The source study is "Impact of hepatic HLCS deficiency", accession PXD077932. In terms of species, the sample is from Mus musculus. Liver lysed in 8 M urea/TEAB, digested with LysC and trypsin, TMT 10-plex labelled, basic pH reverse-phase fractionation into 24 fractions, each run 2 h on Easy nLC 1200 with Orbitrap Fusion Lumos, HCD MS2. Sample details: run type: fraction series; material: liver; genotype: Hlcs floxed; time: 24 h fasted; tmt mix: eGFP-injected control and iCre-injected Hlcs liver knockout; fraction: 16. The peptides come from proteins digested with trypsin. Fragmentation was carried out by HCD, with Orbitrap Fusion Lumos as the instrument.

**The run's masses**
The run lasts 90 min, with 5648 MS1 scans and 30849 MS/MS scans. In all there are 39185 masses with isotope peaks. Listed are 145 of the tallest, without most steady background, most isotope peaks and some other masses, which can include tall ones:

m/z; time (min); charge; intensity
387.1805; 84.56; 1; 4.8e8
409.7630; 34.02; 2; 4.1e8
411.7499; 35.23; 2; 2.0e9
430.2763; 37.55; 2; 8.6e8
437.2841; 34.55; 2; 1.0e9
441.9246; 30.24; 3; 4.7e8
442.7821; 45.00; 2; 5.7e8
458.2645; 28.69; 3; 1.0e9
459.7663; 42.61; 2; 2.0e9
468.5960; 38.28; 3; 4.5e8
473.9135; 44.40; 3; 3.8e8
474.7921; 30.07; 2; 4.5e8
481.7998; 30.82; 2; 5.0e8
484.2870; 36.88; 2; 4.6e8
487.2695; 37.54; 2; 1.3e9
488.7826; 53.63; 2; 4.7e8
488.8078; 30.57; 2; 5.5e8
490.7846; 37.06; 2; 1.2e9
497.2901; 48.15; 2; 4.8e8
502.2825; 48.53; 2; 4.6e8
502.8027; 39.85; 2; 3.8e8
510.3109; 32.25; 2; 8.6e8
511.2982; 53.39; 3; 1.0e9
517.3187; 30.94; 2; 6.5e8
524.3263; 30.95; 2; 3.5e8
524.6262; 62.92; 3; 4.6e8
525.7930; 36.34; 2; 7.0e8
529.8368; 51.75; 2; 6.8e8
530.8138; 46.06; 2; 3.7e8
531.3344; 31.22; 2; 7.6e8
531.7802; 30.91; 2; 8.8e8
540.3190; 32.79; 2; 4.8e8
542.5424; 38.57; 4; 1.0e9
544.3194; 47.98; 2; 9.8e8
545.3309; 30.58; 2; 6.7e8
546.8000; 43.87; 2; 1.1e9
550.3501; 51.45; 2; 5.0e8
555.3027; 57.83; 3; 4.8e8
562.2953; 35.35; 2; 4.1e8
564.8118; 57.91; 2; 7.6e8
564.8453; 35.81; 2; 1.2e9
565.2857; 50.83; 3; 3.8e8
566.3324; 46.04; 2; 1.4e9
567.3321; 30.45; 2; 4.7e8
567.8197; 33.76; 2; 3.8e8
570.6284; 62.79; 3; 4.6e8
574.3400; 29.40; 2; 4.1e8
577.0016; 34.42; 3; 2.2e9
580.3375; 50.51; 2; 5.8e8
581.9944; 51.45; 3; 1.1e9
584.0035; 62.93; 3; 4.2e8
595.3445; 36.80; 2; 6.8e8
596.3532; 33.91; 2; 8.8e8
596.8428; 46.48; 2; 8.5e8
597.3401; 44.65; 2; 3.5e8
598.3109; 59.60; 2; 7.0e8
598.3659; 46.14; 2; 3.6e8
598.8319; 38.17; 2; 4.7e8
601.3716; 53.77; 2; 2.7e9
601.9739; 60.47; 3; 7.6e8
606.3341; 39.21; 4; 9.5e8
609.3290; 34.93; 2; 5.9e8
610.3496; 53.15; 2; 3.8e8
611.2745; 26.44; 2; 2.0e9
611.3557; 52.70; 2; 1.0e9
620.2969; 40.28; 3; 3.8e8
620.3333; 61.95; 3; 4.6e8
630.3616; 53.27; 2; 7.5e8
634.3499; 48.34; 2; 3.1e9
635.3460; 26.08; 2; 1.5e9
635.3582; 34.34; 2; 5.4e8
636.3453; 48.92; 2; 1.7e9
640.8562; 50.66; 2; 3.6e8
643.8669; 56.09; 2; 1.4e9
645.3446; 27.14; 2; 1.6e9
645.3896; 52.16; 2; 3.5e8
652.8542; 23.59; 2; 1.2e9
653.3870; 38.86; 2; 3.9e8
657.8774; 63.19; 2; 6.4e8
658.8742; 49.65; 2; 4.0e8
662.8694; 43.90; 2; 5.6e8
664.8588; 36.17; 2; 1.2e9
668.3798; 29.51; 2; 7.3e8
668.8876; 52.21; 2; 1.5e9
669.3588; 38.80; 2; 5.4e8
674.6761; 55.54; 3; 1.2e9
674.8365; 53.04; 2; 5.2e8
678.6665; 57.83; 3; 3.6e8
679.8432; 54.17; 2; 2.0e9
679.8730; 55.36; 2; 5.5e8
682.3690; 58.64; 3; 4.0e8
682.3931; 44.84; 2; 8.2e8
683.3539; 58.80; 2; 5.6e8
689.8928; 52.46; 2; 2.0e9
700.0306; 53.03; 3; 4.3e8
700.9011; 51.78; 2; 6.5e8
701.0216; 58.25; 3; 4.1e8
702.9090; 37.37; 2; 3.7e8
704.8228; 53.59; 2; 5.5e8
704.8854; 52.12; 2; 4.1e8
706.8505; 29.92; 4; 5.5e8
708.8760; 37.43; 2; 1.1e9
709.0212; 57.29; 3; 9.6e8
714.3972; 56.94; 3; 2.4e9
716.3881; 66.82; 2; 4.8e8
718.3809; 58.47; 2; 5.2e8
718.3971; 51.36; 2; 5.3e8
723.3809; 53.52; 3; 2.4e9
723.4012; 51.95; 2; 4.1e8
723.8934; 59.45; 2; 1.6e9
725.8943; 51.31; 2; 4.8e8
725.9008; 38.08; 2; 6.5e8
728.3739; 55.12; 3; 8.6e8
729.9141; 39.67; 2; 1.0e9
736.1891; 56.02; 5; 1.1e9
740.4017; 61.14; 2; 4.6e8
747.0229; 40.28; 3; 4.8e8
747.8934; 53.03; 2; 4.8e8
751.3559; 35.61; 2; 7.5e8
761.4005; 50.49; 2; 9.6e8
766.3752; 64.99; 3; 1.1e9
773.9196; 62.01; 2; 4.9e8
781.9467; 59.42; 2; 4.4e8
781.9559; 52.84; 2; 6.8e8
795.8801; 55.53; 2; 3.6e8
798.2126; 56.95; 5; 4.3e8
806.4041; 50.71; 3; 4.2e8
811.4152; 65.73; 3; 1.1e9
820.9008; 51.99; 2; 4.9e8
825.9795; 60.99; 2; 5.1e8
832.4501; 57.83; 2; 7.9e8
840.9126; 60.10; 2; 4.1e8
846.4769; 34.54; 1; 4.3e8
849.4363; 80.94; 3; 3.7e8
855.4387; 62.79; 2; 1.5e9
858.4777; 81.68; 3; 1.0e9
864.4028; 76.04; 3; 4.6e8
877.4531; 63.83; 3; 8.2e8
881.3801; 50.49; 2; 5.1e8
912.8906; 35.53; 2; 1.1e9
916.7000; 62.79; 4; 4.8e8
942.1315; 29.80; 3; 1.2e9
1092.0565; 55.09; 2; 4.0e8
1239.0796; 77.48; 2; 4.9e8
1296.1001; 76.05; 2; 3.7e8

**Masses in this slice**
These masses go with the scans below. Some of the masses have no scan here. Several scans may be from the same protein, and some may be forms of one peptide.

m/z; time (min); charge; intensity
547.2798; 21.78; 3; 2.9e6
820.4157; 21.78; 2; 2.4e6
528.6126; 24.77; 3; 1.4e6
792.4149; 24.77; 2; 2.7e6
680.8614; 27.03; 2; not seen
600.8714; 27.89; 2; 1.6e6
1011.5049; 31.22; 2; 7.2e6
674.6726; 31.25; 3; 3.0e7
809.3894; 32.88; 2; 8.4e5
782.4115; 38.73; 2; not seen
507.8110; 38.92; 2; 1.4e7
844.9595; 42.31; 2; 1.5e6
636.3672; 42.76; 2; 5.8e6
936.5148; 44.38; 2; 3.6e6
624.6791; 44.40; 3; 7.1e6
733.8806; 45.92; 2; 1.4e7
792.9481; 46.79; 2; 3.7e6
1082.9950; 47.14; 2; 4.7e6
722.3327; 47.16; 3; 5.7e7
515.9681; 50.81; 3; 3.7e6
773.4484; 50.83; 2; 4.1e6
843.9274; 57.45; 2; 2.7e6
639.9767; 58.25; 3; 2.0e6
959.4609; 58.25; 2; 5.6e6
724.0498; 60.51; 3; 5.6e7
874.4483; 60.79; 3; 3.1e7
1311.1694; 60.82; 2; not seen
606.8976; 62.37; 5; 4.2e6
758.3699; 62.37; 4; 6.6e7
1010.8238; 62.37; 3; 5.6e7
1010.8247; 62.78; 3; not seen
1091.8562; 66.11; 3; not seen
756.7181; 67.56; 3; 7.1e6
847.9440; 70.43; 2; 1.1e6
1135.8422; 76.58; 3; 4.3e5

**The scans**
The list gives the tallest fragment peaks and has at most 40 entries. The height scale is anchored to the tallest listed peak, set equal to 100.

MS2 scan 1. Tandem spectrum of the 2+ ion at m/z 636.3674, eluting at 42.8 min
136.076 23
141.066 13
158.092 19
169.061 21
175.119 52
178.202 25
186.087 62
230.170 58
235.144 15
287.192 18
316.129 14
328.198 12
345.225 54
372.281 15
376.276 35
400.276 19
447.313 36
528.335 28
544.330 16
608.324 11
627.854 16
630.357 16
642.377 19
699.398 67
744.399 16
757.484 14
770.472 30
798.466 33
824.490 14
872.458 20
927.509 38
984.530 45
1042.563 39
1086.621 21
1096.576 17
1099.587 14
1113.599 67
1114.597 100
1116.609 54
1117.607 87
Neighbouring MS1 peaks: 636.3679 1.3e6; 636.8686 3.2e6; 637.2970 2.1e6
Proposed sequence: [TMT6plex]-GLQNGVEGLR, firm
Source protein: L-2-hydroxyglutarate dehydrogenase, mitochondrial (L2hgdh, Q91YP0)
Peaks accounted for: 158.092 [y1-NH3], 175.119 [y1], 230.170 [intact tag], 287.192 [b1], 328.198 [y3-NH3], 345.225 [y3], 372.281 [a2], 400.276 [b2], 528.335 [b3], 627.854 [precursor-NH3^2], 630.357 [y6], 642.377 [b4], 699.398 [b5], 744.399 [y7], 770.472 [a6], 798.466 [b6], 872.458 [y8], 927.509 [b7], 984.530 [b8]

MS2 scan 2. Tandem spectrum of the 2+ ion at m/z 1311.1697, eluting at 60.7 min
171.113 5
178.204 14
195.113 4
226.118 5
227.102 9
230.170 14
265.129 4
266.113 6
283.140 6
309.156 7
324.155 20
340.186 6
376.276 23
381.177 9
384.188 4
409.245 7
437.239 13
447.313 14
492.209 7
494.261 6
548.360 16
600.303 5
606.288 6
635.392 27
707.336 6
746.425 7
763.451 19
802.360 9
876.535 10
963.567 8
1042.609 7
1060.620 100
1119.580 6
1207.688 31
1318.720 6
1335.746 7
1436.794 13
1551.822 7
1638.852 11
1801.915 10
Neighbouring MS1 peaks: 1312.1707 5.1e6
Proposed sequence: TPQGPPEIYSDTQFPSLQSTAK[TMT6plex], firm
Source protein: Protein CDV3 (Cdv3, Q4VAA2)
Peaks accounted for: 171.113 [a2], 195.113 [internal-PP], 226.118 [internal-PQ], 227.102 [internal-PE], 230.170 [intact tag], 283.140 [internal-PQG], 309.156 [b3-H2O], 324.155 [internal-PPE], 340.186 [internal-PEI], 376.276 [y1], 381.177 [internal-GPPE], 384.188 [b4], 437.239 [internal-PPEI], 447.313 [y2], 492.209 [internal-DTQF], 548.360 [y3], 600.303 [internal-PPEIY], 606.288 [internal-PQGPPE], 635.392 [y4], 707.336 [b7], 746.425 [y5-NH3], 763.451 [y5], 876.535 [y6], 963.567 [y7], 1042.609 [y8-H2O], 1060.620 [y8], 1119.580 [y18^2], 1207.688 [y9], 1318.720 [y10-NH3], 1335.746 [y10], 1436.794 [y11], 1551.822 [y12], 1638.852 [y13], 1801.915 [y14]

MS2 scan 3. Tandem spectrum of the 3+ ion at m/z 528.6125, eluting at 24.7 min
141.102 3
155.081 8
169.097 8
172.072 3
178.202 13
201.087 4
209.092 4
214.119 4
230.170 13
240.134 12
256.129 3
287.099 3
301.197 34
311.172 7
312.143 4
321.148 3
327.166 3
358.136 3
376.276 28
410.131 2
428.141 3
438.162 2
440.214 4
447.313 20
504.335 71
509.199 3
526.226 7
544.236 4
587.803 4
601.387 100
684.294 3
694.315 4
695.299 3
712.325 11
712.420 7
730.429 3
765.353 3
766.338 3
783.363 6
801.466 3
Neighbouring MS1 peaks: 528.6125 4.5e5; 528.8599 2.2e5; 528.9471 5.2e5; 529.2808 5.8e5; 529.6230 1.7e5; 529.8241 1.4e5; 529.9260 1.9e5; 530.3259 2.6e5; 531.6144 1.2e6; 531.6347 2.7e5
Proposed sequence: VNGDASPAAAEPGAK[TMT6plex], firm
Source protein: Myristoylated alanine-rich C-kinase substrate (Marcks, P26645)
Peaks accounted for: 141.102 [internal-PA-CO], 155.081 [internal-PG], 169.097 [internal-PA], 172.072 [internal-NG], 201.087 [internal-AE], 214.119 [b2], 230.170 [intact tag], 240.134 [internal-PAA], 256.129 [internal-ASP], 287.099 [internal-NGD], 301.197 [y4^2], 311.172 [internal-PAAA], 327.166 [internal-ASPA], 358.136 [internal-NGDA], 376.276 [y1], 440.214 [internal-PAAAE], 447.313 [y2], 504.335 [y3], 526.226 [b6-H2O], 544.236 [b6], 601.387 [y4], 694.315 [b8-H2O], 695.299 [b8-NH3], 712.325 [b8], 712.420 [y5-H2O], 730.429 [y5], 765.353 [b9-H2O], 766.338 [b9-NH3], 783.363 [b9], 801.466 [y6]

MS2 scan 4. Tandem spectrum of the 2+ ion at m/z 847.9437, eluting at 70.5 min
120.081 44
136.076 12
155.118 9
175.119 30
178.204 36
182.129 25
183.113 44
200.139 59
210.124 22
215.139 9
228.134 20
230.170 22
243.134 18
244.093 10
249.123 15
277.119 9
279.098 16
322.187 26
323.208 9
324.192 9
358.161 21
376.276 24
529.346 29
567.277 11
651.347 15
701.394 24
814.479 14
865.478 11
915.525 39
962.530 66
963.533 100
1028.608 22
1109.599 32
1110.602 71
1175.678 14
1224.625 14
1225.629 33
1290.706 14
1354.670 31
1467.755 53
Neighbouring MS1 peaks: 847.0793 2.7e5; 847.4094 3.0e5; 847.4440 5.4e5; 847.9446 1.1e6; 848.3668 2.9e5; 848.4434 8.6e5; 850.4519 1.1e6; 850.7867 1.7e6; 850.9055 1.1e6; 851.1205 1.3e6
Proposed sequence: FEQDFLTIGDLQLR, firm
Source protein: Pantothenate kinase 2, mitochondrial (Pank2, Q7M753)
Peaks accounted for: 120.081 [imm(F)], 175.119 [y1], 249.123 [a2], 277.119 [b2], 529.346 [y4], 701.394 [y6], 814.479 [y7], 915.525 [y8], 1028.608 [y9], 1175.678 [y10], 1290.706 [y11]

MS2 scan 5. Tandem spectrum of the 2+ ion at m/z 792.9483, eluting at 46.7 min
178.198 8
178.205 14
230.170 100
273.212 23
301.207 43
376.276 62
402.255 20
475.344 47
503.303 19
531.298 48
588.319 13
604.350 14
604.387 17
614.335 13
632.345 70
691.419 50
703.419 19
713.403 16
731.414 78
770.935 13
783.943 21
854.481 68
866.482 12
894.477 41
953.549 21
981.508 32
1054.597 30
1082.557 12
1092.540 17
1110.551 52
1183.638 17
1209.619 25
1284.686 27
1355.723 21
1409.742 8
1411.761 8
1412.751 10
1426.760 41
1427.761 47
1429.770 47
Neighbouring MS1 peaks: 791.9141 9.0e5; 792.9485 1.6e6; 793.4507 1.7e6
Proposed sequence: [TMT6plex]-ATETVYSEVK[TMT6plex], firm
Source protein: Cell adhesion molecule CEACAM1 (Ceacam1, P31809) (or a close relative)
Peaks accounted for: 230.170 [intact tag], 273.212 [a1], 301.207 [b1], 376.276 [y1], 402.255 [b2], 475.344 [y2], 503.303 [a3], 531.298 [b3], 604.350 [a4], 604.387 [y3], 614.335 [b4-H2O], 632.345 [b4], 691.419 [y4], 703.419 [a5], 713.403 [b5-H2O], 731.414 [b5], 783.943 [precursor-H2O^2], 854.481 [y5], 866.482 [a6], 894.477 [b6], 953.549 [y6], 981.508 [b7], 1054.597 [y7], 1082.557 [a8], 1092.540 [b8-H2O], 1110.551 [b8], 1183.638 [y8], 1209.619 [b9], 1284.686 [y9]

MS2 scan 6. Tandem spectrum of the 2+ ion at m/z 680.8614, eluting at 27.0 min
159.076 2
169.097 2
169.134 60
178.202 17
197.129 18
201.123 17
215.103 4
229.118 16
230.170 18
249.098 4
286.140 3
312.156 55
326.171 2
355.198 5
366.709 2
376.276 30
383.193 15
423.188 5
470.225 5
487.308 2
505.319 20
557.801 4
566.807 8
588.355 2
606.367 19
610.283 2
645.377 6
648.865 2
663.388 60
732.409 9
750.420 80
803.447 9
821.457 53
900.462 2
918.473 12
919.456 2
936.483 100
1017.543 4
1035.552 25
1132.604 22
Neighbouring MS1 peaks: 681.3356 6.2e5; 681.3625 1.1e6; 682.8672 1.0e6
Proposed sequence: VEPVDASGTEK[TMT6plex], firm
Source protein: 4-trimethylaminobutyraldehyde dehydrogenase (Aldh9a1, Q9JLJ2)
Peaks accounted for: 159.076 [internal-AS], 169.134 [internal-PV-CO], 197.129 [internal-PV], 201.123 [a2], 215.103 [internal-VD], 229.118 [b2], 230.170 [intact tag], 286.140 [internal-VDA], 312.156 [internal-PVD], 326.171 [b3], 366.709 [y5-H2O^2], 376.276 [y1], 383.193 [internal-PVDA], 470.225 [internal-PVDAS], 487.308 [y2-H2O], 505.319 [y2], 557.801 [y9-H2O^2], 566.807 [y9^2], 588.355 [y3-H2O], 606.367 [y3], 645.377 [y4-H2O], 663.388 [y4], 732.409 [y5-H2O], 750.420 [y5], 803.447 [y6-H2O], 821.457 [y6], 918.473 [y7-H2O], 919.456 [y7-NH3], 936.483 [y7], 1017.543 [y8-H2O], 1035.552 [y8], 1132.604 [y9]

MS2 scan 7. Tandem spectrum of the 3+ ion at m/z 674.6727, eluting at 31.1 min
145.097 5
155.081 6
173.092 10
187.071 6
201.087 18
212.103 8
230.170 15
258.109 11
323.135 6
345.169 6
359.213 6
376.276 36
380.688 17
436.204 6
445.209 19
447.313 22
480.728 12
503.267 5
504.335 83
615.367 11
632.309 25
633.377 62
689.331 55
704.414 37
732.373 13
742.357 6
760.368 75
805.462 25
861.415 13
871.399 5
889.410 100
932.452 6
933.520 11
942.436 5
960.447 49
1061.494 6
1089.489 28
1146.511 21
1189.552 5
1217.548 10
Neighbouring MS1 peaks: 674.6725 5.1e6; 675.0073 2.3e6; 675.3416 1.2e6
Proposed sequence: [TMT6plex]-ESGEGAEAEGATAEGAK[TMT6plex], firm
Source protein: Myristoylated alanine-rich C-kinase substrate (Marcks, P26645)
Peaks accounted for: 145.097 [internal-AT-CO], 155.081 [internal-AT-H2O], 173.092 [internal-AT], 187.071 [internal-GE], 201.087 [internal-AE], 230.170 [intact tag], 258.109 [internal-EGA], 359.213 [b1], 376.276 [y1], 447.313 [y2], 503.267 [b3], 504.335 [y3], 615.367 [y4-H2O], 632.309 [b4], 633.377 [y4], 689.331 [b5], 704.414 [y5], 732.373 [a6], 742.357 [b6-H2O], 760.368 [b6], 805.462 [y6], 861.415 [a7], 871.399 [b7-H2O], 889.410 [b7], 932.452 [a8], 933.520 [y8], 942.436 [b8-H2O], 960.447 [b8], 1061.494 [a9], 1089.489 [b9], 1146.511 [b10], 1189.552 [a11], 1217.548 [b11]

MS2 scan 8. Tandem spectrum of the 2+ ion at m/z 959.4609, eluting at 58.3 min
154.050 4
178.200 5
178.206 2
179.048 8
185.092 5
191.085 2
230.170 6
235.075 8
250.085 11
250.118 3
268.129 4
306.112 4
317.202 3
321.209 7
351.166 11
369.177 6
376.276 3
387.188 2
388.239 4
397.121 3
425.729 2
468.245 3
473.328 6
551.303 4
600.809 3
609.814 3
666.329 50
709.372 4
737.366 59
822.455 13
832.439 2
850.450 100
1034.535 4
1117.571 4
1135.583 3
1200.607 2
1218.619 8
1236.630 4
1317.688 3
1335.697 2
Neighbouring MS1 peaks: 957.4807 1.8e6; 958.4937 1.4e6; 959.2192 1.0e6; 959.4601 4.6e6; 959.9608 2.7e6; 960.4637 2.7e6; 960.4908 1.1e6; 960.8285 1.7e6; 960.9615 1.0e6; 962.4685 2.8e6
Proposed sequence: [TMT6plex]-SAYDALPSTTVVSM[Oxidation]AC[Carbamidomethyl], firm
Source protein: Glycogen debranching enzyme (Agl, F8VPN4)
Peaks accounted for: 179.048 [y1], 185.092 [internal-PS], 230.170 [intact tag], 235.075 [internal-SM[Oxidation]], 250.085 [y2], 306.112 [internal-SM[Oxidation]A], 317.202 [b1], 387.188 [internal-PSTT], 388.239 [b2], 397.121 [y3], 551.303 [b3], 666.329 [b4], 709.372 [a5], 737.366 [b5], 822.455 [a6], 832.439 [b6-H2O], 850.450 [b6], 1034.535 [b8], 1117.571 [b9-H2O], 1135.583 [b9], 1218.619 [b10-H2O], 1236.630 [b10], 1317.688 [b11-H2O], 1335.697 [b11]

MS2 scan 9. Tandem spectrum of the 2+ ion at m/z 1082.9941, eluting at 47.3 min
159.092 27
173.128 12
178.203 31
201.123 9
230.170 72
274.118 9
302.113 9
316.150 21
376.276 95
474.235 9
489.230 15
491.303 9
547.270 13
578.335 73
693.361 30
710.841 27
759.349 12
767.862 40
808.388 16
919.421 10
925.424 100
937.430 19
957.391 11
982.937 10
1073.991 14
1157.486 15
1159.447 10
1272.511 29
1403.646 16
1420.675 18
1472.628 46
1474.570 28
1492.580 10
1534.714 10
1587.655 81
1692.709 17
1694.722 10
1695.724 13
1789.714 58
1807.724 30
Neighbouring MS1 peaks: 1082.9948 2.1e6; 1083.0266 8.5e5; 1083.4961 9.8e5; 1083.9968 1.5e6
Proposed sequence: SLDWENPTEREDDSDK[TMT6plex], firm
Source protein: Glycogen debranching enzyme (Agl, F8VPN4)
Peaks accounted for: 159.092 [imm(W)], 173.128 [a2], 201.123 [b2], 230.170 [intact tag], 274.118 [internal-DW-CO], 302.113 [internal-DW], 316.150 [b3], 376.276 [y1], 491.303 [y2], 578.335 [y3], 693.361 [y4], 710.841 [y10^2], 759.349 [y11-NH3^2], 767.862 [y11^2], 808.388 [y5], 919.421 [y6-H2O], 925.424 [y13^2], 937.430 [y6], 982.937 [y14^2], 1073.991 [precursor-H2O^2], 1403.646 [y10-NH3], 1420.675 [y10], 1472.628 [b12], 1534.714 [y11], 1587.655 [b13], 1789.714 [b15]

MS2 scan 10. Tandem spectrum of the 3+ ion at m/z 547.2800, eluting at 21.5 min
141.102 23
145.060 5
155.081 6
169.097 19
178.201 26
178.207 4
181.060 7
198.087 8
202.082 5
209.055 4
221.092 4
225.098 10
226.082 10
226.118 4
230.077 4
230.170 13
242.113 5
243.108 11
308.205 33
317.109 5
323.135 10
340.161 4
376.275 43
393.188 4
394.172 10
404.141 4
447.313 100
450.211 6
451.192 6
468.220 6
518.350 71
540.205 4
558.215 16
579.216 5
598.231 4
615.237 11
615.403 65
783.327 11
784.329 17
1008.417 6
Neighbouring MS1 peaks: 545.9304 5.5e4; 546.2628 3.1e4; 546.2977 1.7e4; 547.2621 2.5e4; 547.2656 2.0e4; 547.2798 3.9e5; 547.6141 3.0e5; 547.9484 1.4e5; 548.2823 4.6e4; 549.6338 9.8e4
Proposed sequence: QNPAGPGSSGGDPAAK[TMT6plex], good
Source protein: PRKC apoptosis WT1 regulator protein (Pawr, Q925B0)
Peaks accounted for: 141.102 [internal-PA-CO], 145.060 [internal-GS], 155.081 [internal-GP], 169.097 [internal-PA], 202.082 [internal-SGG], 225.098 [b2-H2O], 226.082 [b2-NH3], 226.118 [internal-PAG], 230.077 [internal-GGD], 230.170 [intact tag], 242.113 [internal-PGS], 243.108 [b2], 308.205 [y4^2], 317.109 [internal-SGGD], 323.135 [b3-NH3], 340.161 [b3], 376.275 [y1], 393.188 [b4-H2O], 394.172 [b4-NH3], 447.313 [y2], 450.211 [b5-H2O], 451.192 [b5-NH3], 468.220 [b5], 518.350 [y3], 615.403 [y4]

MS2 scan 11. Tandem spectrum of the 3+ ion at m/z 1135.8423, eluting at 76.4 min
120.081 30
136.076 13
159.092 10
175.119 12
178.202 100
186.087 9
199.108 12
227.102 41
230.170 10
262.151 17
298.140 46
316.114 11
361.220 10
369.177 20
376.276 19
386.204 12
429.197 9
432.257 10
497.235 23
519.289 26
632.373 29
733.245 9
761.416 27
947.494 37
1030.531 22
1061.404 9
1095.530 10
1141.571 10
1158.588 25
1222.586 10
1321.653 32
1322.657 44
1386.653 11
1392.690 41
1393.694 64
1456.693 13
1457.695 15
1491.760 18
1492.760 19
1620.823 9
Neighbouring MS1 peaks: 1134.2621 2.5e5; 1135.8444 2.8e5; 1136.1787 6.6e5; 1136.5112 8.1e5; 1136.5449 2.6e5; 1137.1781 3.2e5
Proposed sequence: LC[Carbamidomethyl]GGDDDAAGQFFPEAAQVAYQM[Oxidation]WELSAVSR, good
Source protein: Annexin A6 (Anxa6, P14824)
Peaks accounted for: 120.081 [imm(F)], 136.076 [imm(Y)], 159.092 [imm(W)], 175.119 [y1], 262.151 [y2], 298.140 [internal-PEA], 361.220 [y3], 369.177 [internal-PEAA], 432.257 [y4], 497.235 [internal-PEAAQ], 519.289 [y5], 632.373 [y6], 733.245 [b7], 761.416 [y7], 947.494 [y8], 1030.531 [y9-CH4SO], 1158.588 [y10-CH4SO], 1222.586 [y10], 1321.653 [y11-CH4SO], 1322.657 [y11-CH4SO+i], 1392.690 [y12-CH4SO], 1393.694 [y12-CH4SO+i], 1456.693 [y12], 1457.695 [y12+i], 1491.760 [y13-CH4SO], 1492.760 [y13-CH4SO+i]

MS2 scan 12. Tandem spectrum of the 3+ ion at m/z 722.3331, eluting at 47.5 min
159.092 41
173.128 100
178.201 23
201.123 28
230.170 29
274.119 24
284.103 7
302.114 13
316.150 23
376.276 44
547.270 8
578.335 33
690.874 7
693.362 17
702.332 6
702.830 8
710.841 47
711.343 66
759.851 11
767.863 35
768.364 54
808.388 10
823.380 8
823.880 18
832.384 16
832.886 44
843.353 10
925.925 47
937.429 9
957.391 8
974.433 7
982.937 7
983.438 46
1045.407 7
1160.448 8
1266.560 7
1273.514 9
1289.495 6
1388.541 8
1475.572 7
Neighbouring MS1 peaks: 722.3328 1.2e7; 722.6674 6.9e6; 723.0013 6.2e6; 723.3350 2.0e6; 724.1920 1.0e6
The same neutral mass as scan 9, at another charge and at about the same time. The peaks in common include that scan's y1, y3, y4, y5, y6, y10^2, y11^2 and y14^2.
Proposed sequence: SLDWENPTEREDDSDK[TMT6plex], firm
Source protein: Glycogen debranching enzyme (Agl, F8VPN4)
Peaks accounted for: 159.092 [imm(W)], 173.128 [a2], 201.123 [b2], 230.170 [intact tag], 274.119 [internal-DW-CO], 302.114 [internal-DW], 316.150 [b3], 376.276 [y1], 547.270 [y7^2], 578.335 [y3], 693.362 [y4], 702.332 [y10-NH3^2], 702.830 [y10-NH3^2+i], 710.841 [y10^2], 711.343 [y10^2+i], 767.863 [y11^2], 768.364 [y11^2+i], 808.388 [y5], 823.380 [y12-H2O^2], 832.384 [y12^2], 937.429 [y6], 974.433 [y14-NH3^2], 982.937 [y14^2]

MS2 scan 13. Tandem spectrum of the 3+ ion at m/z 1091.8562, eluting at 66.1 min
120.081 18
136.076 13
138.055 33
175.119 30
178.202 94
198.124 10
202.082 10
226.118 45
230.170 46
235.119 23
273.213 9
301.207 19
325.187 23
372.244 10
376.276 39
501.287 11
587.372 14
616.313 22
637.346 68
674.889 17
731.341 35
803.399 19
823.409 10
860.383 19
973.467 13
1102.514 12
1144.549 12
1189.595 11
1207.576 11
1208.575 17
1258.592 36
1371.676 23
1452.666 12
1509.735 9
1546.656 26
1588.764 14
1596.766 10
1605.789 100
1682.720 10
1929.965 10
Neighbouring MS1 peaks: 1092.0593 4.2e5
Proposed sequence: AM[Oxidation]DDTFYLSNVAPQVPHLNQNAWNNLER, tentative
Source protein: Endonuclease G, mitochondrial (Endog, O08600), if the peptide is right
Peaks accounted for: 120.081 [imm(F)], 136.076 [imm(Y)], 175.119 [y1], 325.187 [internal-PQV], 803.399 [y13^2], 1144.549 [y9], 1258.592 [y10], 1371.676 [y11], 1588.764 [y13-NH3], 1605.789 [y13], 1929.965 [y16]

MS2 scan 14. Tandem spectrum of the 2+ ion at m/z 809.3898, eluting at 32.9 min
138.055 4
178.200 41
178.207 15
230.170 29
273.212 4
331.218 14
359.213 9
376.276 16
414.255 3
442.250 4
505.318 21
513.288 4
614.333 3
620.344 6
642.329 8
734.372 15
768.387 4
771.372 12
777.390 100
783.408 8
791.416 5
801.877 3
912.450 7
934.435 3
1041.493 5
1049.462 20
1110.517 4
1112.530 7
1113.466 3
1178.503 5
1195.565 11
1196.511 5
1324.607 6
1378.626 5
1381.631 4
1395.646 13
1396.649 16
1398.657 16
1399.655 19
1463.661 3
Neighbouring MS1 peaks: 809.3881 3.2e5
Proposed sequence: [TMT6plex]-EM[Oxidation]AEEYDEK[TMT6plex], firm
Source protein: Protein DPCD (Dpcd, Q8BPA8)
Peaks accounted for: 230.170 [intact tag], 331.218 [a1], 359.213 [b1], 376.276 [y1], 442.250 [b2-CH4SO], 505.318 [y2], 513.288 [b3-CH4SO], 620.344 [y3], 642.329 [b4-CH4SO], 771.372 [b5-CH4SO], 777.390 [precursor-CH4SO^2], 783.408 [y4], 912.450 [y5], 934.435 [b6-CH4SO], 1041.493 [y6], 1049.462 [b7-CH4SO], 1112.530 [y7], 1113.466 [b7], 1178.503 [b8-CH4SO], 1195.565 [y8-CH4SO]

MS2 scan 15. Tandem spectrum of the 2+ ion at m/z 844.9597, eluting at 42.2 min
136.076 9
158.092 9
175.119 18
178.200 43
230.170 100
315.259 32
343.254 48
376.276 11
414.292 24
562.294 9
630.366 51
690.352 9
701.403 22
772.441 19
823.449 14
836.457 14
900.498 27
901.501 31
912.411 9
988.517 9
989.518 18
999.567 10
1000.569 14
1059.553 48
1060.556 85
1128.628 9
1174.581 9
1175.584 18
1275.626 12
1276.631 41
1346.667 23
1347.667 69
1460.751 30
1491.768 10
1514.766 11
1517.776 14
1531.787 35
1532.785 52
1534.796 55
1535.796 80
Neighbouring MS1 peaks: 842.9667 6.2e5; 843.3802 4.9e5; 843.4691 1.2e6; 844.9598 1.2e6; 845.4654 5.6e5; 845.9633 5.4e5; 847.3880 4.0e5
Proposed sequence: [TMT6plex]-LATDAAQVQGATGTR, firm
Source protein: Phosphatidylcholine translocator ABCB4 (Abcb4, P21440)
Peaks accounted for: 158.092 [y1-NH3], 175.119 [y1], 230.170 [intact tag], 315.259 [a1], 343.254 [b1], 414.292 [b2], 562.294 [y6], 630.366 [b4], 690.352 [y7], 701.403 [b5], 772.441 [b6], 900.498 [b7], 988.517 [y10], 999.567 [b8], 1059.553 [y11], 1174.581 [y12], 1275.626 [y13], 1346.667 [y14]

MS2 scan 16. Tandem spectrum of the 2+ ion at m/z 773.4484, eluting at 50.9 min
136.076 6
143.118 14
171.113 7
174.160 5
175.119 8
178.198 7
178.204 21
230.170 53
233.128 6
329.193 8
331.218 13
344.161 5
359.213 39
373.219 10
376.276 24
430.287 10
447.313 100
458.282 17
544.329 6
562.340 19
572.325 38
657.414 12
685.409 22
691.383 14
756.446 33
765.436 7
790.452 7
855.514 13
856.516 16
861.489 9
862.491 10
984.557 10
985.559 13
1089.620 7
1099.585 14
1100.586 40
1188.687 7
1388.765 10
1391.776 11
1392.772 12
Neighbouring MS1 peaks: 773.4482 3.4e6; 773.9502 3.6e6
Proposed sequence: [TMT6plex]-EVNLAVEN[Deamidated]AK[TMT6plex], firm
Source protein: 4-trimethylaminobutyraldehyde dehydrogenase (Aldh9a1, Q9JLJ2)
Peaks accounted for: 143.118 [internal-AV-CO], 171.113 [internal-AV], 230.170 [intact tag], 331.218 [a1], 359.213 [b1], 376.276 [y1], 430.287 [a2], 447.313 [y2], 458.282 [b2], 544.329 [a3], 562.340 [y3], 572.325 [b3], 657.414 [a4], 685.409 [b4], 691.383 [y4], 756.446 [b5], 790.452 [y5], 855.514 [b6], 861.489 [y6], 984.557 [b7], 1099.585 [b8]

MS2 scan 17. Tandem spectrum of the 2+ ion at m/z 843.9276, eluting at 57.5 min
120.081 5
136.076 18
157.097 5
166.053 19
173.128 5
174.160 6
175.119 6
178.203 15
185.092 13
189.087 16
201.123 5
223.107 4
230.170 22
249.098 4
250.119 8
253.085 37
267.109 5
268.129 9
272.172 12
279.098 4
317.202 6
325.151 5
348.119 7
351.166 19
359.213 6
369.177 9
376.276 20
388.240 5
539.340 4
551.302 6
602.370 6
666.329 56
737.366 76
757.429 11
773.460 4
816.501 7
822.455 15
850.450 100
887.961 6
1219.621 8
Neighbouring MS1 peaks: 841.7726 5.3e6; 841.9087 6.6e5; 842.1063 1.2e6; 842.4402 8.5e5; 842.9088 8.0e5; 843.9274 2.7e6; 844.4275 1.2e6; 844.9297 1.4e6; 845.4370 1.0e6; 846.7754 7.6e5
Compared with scan 8, the neutral mass is about 231.07 Da lighter. Shared peaks include scan 8's b1, b2, b3, b4, b5 and b6. Shifted by that mass: that scan's y3 to 166.053 (y1 here).
Proposed sequence: [TMT6plex]-SAYDALPSTTVVSM[Oxidation], firm
Source protein: Glycogen debranching enzyme (Agl, F8VPN4)
Peaks accounted for: 136.076 [imm(Y)], 157.097 [internal-PS-CO], 166.053 [y1], 173.128 [internal-TV-CO], 185.092 [internal-PS], 189.087 [y2-CH4SO], 201.123 [internal-TV], 230.170 [intact tag], 253.085 [y2], 279.098 [internal-YD], 317.202 [b1], 388.240 [b2], 551.302 [b3], 666.329 [b4], 737.366 [b5], 822.455 [a6], 850.450 [b6]

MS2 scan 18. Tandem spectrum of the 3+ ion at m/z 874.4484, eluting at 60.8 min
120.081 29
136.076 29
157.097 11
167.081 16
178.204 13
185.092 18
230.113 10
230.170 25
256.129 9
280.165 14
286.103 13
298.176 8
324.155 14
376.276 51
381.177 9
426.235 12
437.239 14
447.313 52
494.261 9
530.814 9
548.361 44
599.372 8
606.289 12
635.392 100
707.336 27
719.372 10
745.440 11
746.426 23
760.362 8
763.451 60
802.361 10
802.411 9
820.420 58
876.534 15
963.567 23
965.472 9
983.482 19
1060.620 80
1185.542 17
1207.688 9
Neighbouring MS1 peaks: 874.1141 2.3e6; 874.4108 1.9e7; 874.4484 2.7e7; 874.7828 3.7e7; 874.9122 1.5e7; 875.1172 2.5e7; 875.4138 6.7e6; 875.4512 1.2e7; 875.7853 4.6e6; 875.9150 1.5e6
Same neutral mass as scan 2, in a different charge state and at about the same time. Recurring here: that scan's y2, y3, y4, y5, y6, y7, y8 and y9.
Proposed sequence: TPQGPPEIYSDTQFPSLQSTAK[TMT6plex], firm
Source protein: Protein CDV3 (Cdv3, Q4VAA2)
Peaks accounted for: 120.081 [imm(F)], 136.076 [imm(Y)], 157.097 [internal-PS-CO], 167.081 [internal-PS-H2O], 185.092 [internal-PS], 230.113 [internal-TQ], 230.170 [intact tag], 280.165 [internal-PSL-H2O], 298.176 [internal-PSL], 324.155 [internal-PPE], 376.276 [y1], 381.177 [internal-GPPE], 426.235 [internal-PSLQ], 437.239 [internal-PPEI], 447.313 [y2], 530.814 [y8^2], 548.361 [y3], 606.289 [internal-PQGPPE], 635.392 [y4], 707.336 [b7], 745.440 [y5-H2O], 746.426 [y5-NH3], 763.451 [y5], 802.411 [b8-H2O], 820.420 [b8], 876.534 [y6], 963.567 [y7], 965.472 [b9-H2O], 983.482 [b9], 1060.620 [y8], 1185.542 [b11], 1207.688 [y9]

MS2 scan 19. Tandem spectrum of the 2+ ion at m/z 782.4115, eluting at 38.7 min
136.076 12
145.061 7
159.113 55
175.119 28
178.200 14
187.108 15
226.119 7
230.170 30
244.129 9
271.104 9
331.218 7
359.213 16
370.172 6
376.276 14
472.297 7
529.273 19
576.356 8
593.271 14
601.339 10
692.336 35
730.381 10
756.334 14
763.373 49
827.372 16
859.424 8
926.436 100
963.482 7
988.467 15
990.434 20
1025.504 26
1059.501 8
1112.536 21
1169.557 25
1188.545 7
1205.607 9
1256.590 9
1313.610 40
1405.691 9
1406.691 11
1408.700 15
Proposed sequence: [TMT6plex]-ELEEEEAEK[TMT6plex], firm
Source protein: Phosducin-like protein 3 (Pdcl3, Q8BVF2)
Peaks accounted for: 230.170 [intact tag], 331.218 [a1], 359.213 [b1], 376.276 [y1], 472.297 [b2], 576.356 [y3], 601.339 [b3], 730.381 [b4], 859.424 [b5], 963.482 [y6], 988.467 [b6], 1059.501 [b7], 1188.545 [b8], 1205.607 [y8]

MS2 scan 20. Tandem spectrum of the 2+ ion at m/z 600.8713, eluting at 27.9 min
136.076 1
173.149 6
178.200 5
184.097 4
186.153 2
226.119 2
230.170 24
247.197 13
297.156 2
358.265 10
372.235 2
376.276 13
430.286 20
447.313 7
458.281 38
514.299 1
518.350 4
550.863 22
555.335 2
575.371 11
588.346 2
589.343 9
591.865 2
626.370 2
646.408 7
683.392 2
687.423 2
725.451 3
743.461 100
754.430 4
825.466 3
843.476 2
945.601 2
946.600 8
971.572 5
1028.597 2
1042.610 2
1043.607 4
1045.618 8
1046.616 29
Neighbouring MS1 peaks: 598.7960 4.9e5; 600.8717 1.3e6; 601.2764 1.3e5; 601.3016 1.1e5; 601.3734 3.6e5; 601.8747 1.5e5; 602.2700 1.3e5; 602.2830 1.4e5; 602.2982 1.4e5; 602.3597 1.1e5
Proposed sequence: [TMT6plex]-DIPQAAK[TMT6plex], firm
Source protein: Disheveled-associated activator of morphogenesis 1 (Daam1, Q8BPM0)
Peaks accounted for: 226.119 [internal-PQ], 230.170 [intact tag], 297.156 [internal-PQA], 358.265 [y1-H2O], 372.235 [y5^2], 376.276 [y1], 430.286 [a2], 447.313 [y2], 458.281 [b2], 518.350 [y3], 555.335 [b3], 591.865 [precursor-H2O^2], 646.408 [y4], 683.392 [b4], 743.461 [y5], 754.430 [b5], 825.466 [b6]

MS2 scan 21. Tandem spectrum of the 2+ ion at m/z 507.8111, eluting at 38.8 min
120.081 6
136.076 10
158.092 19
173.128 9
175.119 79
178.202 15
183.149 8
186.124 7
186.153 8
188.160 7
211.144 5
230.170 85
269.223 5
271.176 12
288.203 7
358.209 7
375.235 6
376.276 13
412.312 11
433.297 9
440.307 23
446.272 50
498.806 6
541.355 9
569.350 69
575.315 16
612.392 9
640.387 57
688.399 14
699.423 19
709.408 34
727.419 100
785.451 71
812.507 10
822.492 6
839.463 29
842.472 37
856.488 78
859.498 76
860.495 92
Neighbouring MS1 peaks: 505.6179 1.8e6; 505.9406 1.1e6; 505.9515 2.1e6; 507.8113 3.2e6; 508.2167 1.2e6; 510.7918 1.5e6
Proposed sequence: [TMT6plex]-PIEASIR, firm
Source protein: Annexin A6 (Anxa6, P14824)
Peaks accounted for: 158.092 [y1-NH3], 175.119 [y1], 230.170 [intact tag], 271.176 [y2-NH3], 288.203 [y2], 358.209 [y3-NH3], 375.235 [y3], 412.312 [a2], 440.307 [b2], 446.272 [y4], 498.806 [precursor-H2O^2], 541.355 [a3], 569.350 [b3], 575.315 [y5], 612.392 [a4], 640.387 [b4], 688.399 [y6], 699.423 [a5], 709.408 [b5-H2O], 727.419 [b5], 822.492 [b6-H2O]

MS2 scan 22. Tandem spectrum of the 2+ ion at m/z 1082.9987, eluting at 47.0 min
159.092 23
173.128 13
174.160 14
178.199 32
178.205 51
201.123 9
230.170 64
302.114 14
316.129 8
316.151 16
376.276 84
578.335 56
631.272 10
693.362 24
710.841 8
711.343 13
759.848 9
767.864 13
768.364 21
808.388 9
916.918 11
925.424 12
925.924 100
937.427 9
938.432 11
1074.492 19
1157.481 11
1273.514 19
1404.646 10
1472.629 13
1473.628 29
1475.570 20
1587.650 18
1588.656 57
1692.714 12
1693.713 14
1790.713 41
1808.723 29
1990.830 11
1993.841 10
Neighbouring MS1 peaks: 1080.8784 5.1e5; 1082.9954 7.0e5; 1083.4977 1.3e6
The same neutral mass as scan 12, in a different charge state. Shared peaks include that scan's b3, y1, y3, y4, y5, y6, y10^2 and y11^2.
Proposed sequence: SLDWENPTEREDDSDK[TMT6plex], firm
Source protein: Glycogen debranching enzyme (Agl, F8VPN4)
Peaks accounted for: 159.092 [imm(W)], 173.128 [a2], 201.123 [b2], 230.170 [intact tag], 316.151 [b3], 376.276 [y1], 578.335 [y3], 631.272 [b5], 693.362 [y4], 710.841 [y10^2], 711.343 [y10^2+i], 767.864 [y11^2], 768.364 [y11^2+i], 808.388 [y5], 916.918 [y13-NH3^2], 925.424 [y13^2], 937.427 [y6], 1472.629 [b12], 1587.650 [b13]

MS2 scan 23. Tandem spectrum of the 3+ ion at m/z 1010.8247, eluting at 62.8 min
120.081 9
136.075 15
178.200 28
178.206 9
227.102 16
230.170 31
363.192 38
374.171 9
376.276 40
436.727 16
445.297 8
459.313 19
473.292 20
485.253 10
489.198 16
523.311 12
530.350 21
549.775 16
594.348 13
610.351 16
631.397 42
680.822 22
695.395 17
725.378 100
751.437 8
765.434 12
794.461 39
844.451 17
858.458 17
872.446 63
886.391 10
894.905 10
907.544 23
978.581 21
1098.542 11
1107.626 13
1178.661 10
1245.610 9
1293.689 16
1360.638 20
Proposed sequence: [TMT6plex]-GSVHDFPEFDANQDAEALYTAM[Oxidation]K[TMT6plex], firm
Source protein: Annexin A6 (Anxa6, P14824)
Peaks accounted for: 120.081 [imm(F)], 136.075 [imm(Y)], 227.102 [internal-PE], 230.170 [intact tag], 363.192 [b5^2], 374.171 [internal-FPE], 376.276 [y1], 436.727 [b6^2], 445.297 [a3], 459.313 [y2-CH4SO], 473.292 [b3], 485.253 [b7^2], 489.198 [internal-DFPE], 523.311 [y2], 530.350 [y3-CH4SO], 549.775 [b8^2], 594.348 [y3], 610.351 [b4], 631.397 [y4-CH4SO], 680.822 [b10^2], 695.395 [y4], 725.378 [b5], 794.461 [y5-CH4SO], 844.451 [a6], 858.458 [y5], 872.446 [b6], 886.391 [b14-NH3^2], 894.905 [b14^2], 907.544 [y6-CH4SO], 978.581 [y7-CH4SO], 1098.542 [b8], 1107.626 [y8-CH4SO], 1178.661 [y9-CH4SO], 1245.610 [b9], 1293.689 [y10-CH4SO], 1360.638 [b10]

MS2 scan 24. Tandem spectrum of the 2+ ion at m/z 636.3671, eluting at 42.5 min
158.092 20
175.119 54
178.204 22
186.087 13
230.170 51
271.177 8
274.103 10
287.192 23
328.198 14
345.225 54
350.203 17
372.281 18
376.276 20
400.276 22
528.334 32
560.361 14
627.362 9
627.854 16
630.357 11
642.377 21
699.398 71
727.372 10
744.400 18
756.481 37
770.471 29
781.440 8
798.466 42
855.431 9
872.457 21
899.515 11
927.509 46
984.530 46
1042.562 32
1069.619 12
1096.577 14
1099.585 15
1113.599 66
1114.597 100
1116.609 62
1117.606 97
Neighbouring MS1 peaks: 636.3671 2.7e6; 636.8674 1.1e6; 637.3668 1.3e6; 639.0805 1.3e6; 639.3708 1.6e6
The same precursor as scan 1 and at about the same time. Recurring here: that scan's b6, b7, b8, y1, y3, y6, y7 and y8.
Proposed sequence: [TMT6plex]-GLQNGVEGLR, firm
Source protein: L-2-hydroxyglutarate dehydrogenase, mitochondrial (L2hgdh, Q91YP0)
Peaks accounted for: 158.092 [y1-NH3], 175.119 [y1], 230.170 [intact tag], 271.177 [y2-NH3], 287.192 [b1], 328.198 [y3-NH3], 345.225 [y3], 372.281 [a2], 400.276 [b2], 528.334 [b3], 627.362 [precursor-H2O^2], 627.854 [precursor-NH3^2], 630.357 [y6], 642.377 [b4], 699.398 [b5], 727.372 [y7-NH3], 744.400 [y7], 770.471 [a6], 781.440 [b6-NH3], 798.466 [b6], 855.431 [y8-NH3], 872.457 [y8], 899.515 [a7], 927.509 [b7], 984.530 [b8]

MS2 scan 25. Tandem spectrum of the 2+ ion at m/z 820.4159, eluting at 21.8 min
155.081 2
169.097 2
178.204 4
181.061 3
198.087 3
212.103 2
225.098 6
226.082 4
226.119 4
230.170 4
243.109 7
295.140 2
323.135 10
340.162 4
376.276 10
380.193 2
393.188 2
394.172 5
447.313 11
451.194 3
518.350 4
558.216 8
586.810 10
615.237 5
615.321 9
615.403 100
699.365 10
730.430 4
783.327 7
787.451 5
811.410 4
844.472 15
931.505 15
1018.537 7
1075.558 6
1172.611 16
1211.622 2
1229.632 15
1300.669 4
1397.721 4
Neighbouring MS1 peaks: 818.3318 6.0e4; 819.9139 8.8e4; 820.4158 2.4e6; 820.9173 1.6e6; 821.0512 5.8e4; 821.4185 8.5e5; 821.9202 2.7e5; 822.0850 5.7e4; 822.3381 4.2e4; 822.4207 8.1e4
Same neutral mass as scan 10, at another charge and at about the same time. Shared peaks include scan 10's b2, b3, y1, y2, y3 and y4.
Proposed sequence: QNPAGPGSSGGDPAAK[TMT6plex], firm
Source protein: PRKC apoptosis WT1 regulator protein (Pawr, Q925B0)
Peaks accounted for: 155.081 [internal-GP], 169.097 [internal-PA], 212.103 [internal-NP], 225.098 [b2-H2O], 226.082 [b2-NH3], 226.119 [internal-PAG], 230.170 [intact tag], 243.109 [b2], 323.135 [b3-NH3], 340.162 [b3], 376.276 [y1], 380.193 [internal-PAGPG], 393.188 [b4-H2O], 394.172 [b4-NH3], 447.313 [y2], 451.194 [b5-NH3], 518.350 [y3], 586.810 [y11^2], 615.321 [y12^2], 615.403 [y4], 699.365 [y14^2], 730.430 [y5], 787.451 [y6], 811.410 [precursor-H2O^2], 844.472 [y7], 931.505 [y8], 1018.537 [y9], 1075.558 [y10], 1172.611 [y11], 1211.622 [y12-H2O], 1229.632 [y12], 1300.669 [y13], 1397.721 [y14]

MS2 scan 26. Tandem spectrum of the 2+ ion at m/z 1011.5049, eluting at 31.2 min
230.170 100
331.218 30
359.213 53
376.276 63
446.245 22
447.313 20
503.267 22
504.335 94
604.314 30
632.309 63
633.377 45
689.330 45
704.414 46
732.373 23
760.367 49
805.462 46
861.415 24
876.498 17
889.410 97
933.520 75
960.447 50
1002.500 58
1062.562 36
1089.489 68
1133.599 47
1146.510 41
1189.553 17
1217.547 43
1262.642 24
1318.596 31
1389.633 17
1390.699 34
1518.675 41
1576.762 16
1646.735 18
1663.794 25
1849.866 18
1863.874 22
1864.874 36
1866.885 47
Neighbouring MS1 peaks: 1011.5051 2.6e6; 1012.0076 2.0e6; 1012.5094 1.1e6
Same neutral mass as scan 7, in a different charge state and at about the same time. Recurring here: scan 7's b11, y1, y2, y3, y4, y5, y6 and y8.
Proposed sequence: [TMT6plex]-ESGEGAEAEGATAEGAK[TMT6plex], firm
Source protein: Myristoylated alanine-rich C-kinase substrate (Marcks, P26645)
Peaks accounted for: 230.170 [intact tag], 331.218 [a1], 359.213 [b1], 376.276 [y1], 446.245 [b2], 447.313 [y2], 503.267 [b3], 504.335 [y3], 604.314 [a4], 632.309 [b4], 633.377 [y4], 689.330 [b5], 704.414 [y5], 732.373 [a6], 760.367 [b6], 805.462 [y6], 861.415 [a7], 876.498 [y7], 889.410 [b7], 933.520 [y8], 960.447 [b8], 1002.500 [precursor-H2O^2], 1062.562 [y9], 1089.489 [b9], 1133.599 [y10], 1146.510 [b10], 1189.553 [a11], 1217.547 [b11], 1262.642 [y11], 1318.596 [b12], 1389.633 [b13], 1390.699 [y13], 1518.675 [b14], 1576.762 [y15], 1646.735 [b16], 1663.794 [y16]

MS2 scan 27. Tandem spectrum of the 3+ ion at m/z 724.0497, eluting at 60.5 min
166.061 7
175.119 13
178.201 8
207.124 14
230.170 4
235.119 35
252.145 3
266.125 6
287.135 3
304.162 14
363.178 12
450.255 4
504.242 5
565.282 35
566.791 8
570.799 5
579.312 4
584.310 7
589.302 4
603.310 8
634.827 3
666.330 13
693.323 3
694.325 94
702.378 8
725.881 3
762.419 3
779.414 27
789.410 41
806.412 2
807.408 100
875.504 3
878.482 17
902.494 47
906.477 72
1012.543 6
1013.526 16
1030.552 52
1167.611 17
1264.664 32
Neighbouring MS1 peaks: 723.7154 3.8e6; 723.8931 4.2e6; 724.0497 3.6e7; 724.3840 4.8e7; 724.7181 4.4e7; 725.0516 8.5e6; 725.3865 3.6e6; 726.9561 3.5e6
Proposed sequence: [TMT6plex]-GYDELVPHQISVVAEER, firm
Source protein: Glycogen debranching enzyme (Agl, F8VPN4)
Peaks accounted for: 175.119 [y1], 207.124 [internal-PH-CO], 230.170 [intact tag], 235.119 [internal-PH], 266.125 [internal-HQ], 287.135 [y2-NH3], 304.162 [y2], 363.178 [internal-PHQ], 450.255 [b2], 504.242 [y4], 565.282 [b3], 570.799 [b8^2], 584.310 [y10^2], 603.310 [y5], 634.827 [b9^2], 666.330 [a4], 694.325 [b4], 702.378 [y6], 725.881 [b11-H2O^2], 779.414 [a5], 789.410 [y7], 807.408 [b5], 878.482 [a6], 902.494 [y8], 906.477 [b6], 1012.543 [y9-H2O], 1013.526 [y9-NH3], 1030.552 [y9], 1167.611 [y10], 1264.664 [y11]

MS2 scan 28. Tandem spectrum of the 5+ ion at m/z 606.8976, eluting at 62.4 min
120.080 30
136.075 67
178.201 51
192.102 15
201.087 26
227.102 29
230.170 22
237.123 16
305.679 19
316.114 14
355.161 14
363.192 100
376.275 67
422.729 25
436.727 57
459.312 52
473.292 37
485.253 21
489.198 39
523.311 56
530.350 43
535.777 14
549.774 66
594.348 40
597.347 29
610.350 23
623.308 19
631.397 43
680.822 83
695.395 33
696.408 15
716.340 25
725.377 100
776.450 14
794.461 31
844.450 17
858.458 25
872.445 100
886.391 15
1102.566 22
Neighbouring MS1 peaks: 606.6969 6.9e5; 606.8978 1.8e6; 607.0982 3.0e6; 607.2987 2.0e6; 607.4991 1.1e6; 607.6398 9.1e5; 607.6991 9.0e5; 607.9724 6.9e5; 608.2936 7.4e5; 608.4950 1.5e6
Same neutral mass as scan 23, at another charge and at about the same time. The peaks in common include that scan's b7^2, b8^2, b10^2, y1, y2, y3, y4 and y5.
Proposed sequence: [TMT6plex]-GSVHDFPEFDANQDAEALYTAM[Oxidation]K[TMT6plex], firm
Source protein: Annexin A6 (Anxa6, P14824)
Peaks accounted for: 120.080 [imm(F)], 136.075 [imm(Y)], 201.087 [internal-AE], 227.102 [internal-PE], 230.170 [intact tag], 305.679 [b4^2], 316.114 [internal-DAE], 363.192 [b5^2], 376.275 [y1], 436.727 [b6^2], 459.312 [y2-CH4SO], 473.292 [b3], 485.253 [b7^2], 489.198 [internal-DFPE], 523.311 [y2], 530.350 [y3-CH4SO], 549.774 [b8^2], 594.348 [y3], 610.350 [b4], 623.308 [b9^2], 631.397 [y4-CH4SO], 680.822 [b10^2], 695.395 [y4], 716.340 [b11^2], 725.377 [b5], 794.461 [y5-CH4SO], 844.450 [a6], 858.458 [y5], 872.445 [b6], 886.391 [b14-NH3^2]

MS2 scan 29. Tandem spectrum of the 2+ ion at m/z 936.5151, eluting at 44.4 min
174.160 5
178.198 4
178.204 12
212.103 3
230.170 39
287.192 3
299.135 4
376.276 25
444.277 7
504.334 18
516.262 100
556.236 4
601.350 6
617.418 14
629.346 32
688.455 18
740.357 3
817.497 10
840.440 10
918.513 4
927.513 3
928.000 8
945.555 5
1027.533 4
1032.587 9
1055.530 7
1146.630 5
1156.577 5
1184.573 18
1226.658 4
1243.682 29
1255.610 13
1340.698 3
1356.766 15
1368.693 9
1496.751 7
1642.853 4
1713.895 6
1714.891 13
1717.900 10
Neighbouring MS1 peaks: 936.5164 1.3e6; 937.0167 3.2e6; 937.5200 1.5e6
Proposed sequence: [TMT6plex]-GGGDLPNSQEALQK[TMT6plex], firm
Source protein: Putative hydrolase DDAH2 (Ddah2, Q99LD8)
Peaks accounted for: 212.103 [internal-PN], 230.170 [intact tag], 287.192 [b1], 299.135 [internal-PNS], 376.276 [y1], 504.334 [y2], 516.262 [b4], 556.236 [internal-PNSQE], 601.350 [a5], 617.418 [y3], 629.346 [b5], 688.455 [y4], 817.497 [y5], 840.440 [b7], 927.513 [precursor-H2O^2], 928.000 [precursor-NH3^2], 945.555 [y6], 1027.533 [a9], 1032.587 [y7], 1055.530 [b9], 1146.630 [y8], 1156.577 [a10], 1184.573 [b10], 1226.658 [y9-NH3], 1243.682 [y9], 1255.610 [b11], 1340.698 [a12], 1356.766 [y10], 1368.693 [b12], 1496.751 [b13]

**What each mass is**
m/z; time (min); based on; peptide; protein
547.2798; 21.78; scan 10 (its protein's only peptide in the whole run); QNPAGPGSSGGDPAAK[TMT6plex]; Pawr (rests on one peptide)
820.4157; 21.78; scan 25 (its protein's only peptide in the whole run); QNPAGPGSSGGDPAAK[TMT6plex]; Pawr (rests on one peptide)
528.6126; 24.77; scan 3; VNGDASPAAAEPGAK[TMT6plex]; Marcks
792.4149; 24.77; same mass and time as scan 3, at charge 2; VNGDASPAAAEPGAK[TMT6plex]; Marcks
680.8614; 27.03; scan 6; VEPVDASGTEK[TMT6plex]; Aldh9a1
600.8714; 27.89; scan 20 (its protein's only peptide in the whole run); [TMT6plex]-DIPQAAK[TMT6plex]; Daam1 (rests on one peptide)
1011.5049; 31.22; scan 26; [TMT6plex]-ESGEGAEAEGATAEGAK[TMT6plex]; Marcks
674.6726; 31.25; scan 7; [TMT6plex]-ESGEGAEAEGATAEGAK[TMT6plex]; Marcks
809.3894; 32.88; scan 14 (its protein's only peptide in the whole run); [TMT6plex]-EM[Oxidation]AEEYDEK[TMT6plex]; Dpcd (rests on one peptide)
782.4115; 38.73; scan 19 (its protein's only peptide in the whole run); [TMT6plex]-ELEEEEAEK[TMT6plex]; Pdcl3 (rests on one peptide)
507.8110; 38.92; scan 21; [TMT6plex]-PIEASIR; Anxa6
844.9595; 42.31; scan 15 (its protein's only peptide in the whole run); [TMT6plex]-LATDAAQVQGATGTR; Abcb4 (rests on one peptide)
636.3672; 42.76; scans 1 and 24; [TMT6plex]-GLQNGVEGLR; L2hgdh
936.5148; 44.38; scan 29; [TMT6plex]-GGGDLPNSQEALQK[TMT6plex]; Ddah2
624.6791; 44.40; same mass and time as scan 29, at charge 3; [TMT6plex]-GGGDLPNSQEALQK[TMT6plex]; Ddah2
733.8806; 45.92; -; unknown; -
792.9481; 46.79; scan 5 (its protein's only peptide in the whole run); [TMT6plex]-ATETVYSEVK[TMT6plex]; Ceacam1 (or a close relative) (rests on one peptide)
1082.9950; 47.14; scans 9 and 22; SLDWENPTEREDDSDK[TMT6plex]; Agl
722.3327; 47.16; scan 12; SLDWENPTEREDDSDK[TMT6plex]; Agl
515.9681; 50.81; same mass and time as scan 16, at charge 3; [TMT6plex]-EVNLAVEN[Deamidated]AK[TMT6plex]; Aldh9a1
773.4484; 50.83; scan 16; [TMT6plex]-EVNLAVEN[Deamidated]AK[TMT6plex]; Aldh9a1
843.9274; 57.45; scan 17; [TMT6plex]-SAYDALPSTTVVSM[Oxidation]; Agl
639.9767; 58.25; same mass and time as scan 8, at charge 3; [TMT6plex]-SAYDALPSTTVVSM[Oxidation]AC[Carbamidomethyl]; Agl
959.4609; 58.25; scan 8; [TMT6plex]-SAYDALPSTTVVSM[Oxidation]AC[Carbamidomethyl]; Agl
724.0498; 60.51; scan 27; [TMT6plex]-GYDELVPHQISVVAEER; Agl
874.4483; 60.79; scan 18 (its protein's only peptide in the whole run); TPQGPPEIYSDTQFPSLQSTAK[TMT6plex]; Cdv3 (rests on one peptide)
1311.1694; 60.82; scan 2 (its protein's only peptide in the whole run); TPQGPPEIYSDTQFPSLQSTAK[TMT6plex]; Cdv3 (rests on one peptide)
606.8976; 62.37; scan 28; [TMT6plex]-GSVHDFPEFDANQDAEALYTAM[Oxidation]K[TMT6plex]; Anxa6
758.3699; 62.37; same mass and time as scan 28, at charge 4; [TMT6plex]-GSVHDFPEFDANQDAEALYTAM[Oxidation]K[TMT6plex]; Anxa6
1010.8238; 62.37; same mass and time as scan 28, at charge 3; [TMT6plex]-GSVHDFPEFDANQDAEALYTAM[Oxidation]K[TMT6plex]; Anxa6
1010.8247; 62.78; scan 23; [TMT6plex]-GSVHDFPEFDANQDAEALYTAM[Oxidation]K[TMT6plex]; Anxa6
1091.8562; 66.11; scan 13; AM[Oxidation]DDTFYLSNVAPQVPHLNQNAWNNLER (uncertain); Endog, if the peptide is right
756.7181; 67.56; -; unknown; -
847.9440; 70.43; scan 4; FEQDFLTIGDLQLR; Pank2
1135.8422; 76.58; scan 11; LC[Carbamidomethyl]GGDDDAAGQFFPEAAQVAYQM[Oxidation]WELSAVSR; Anxa6

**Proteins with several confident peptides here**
- Scans 3, 7 and 26: 2 peptides of Myristoylated alanine-rich C-kinase substrate (Marcks, P26645). These scans cover residues 41-55 and 170-186 of its 309 residues.
- Scans 6 and 16: 2 peptides of 4-trimethylaminobutyraldehyde dehydrogenase (Aldh9a1, Q9JLJ2). These scans cover residues 20-30 and 50-59 of its 494 residues.
- Scans 8, 9, 12, 17, 22 and 27: 4 peptides of Glycogen debranching enzyme (Agl, F8VPN4). These scans cover residues 64-79, 636-651 and 659-675 of its 1532 residues.
- Scans 11, 21, 23 and 28: 3 peptides of Annexin A6 (Anxa6, P14824). These scans cover residues 12-34, 225-231 and 320-350 of its 673 residues.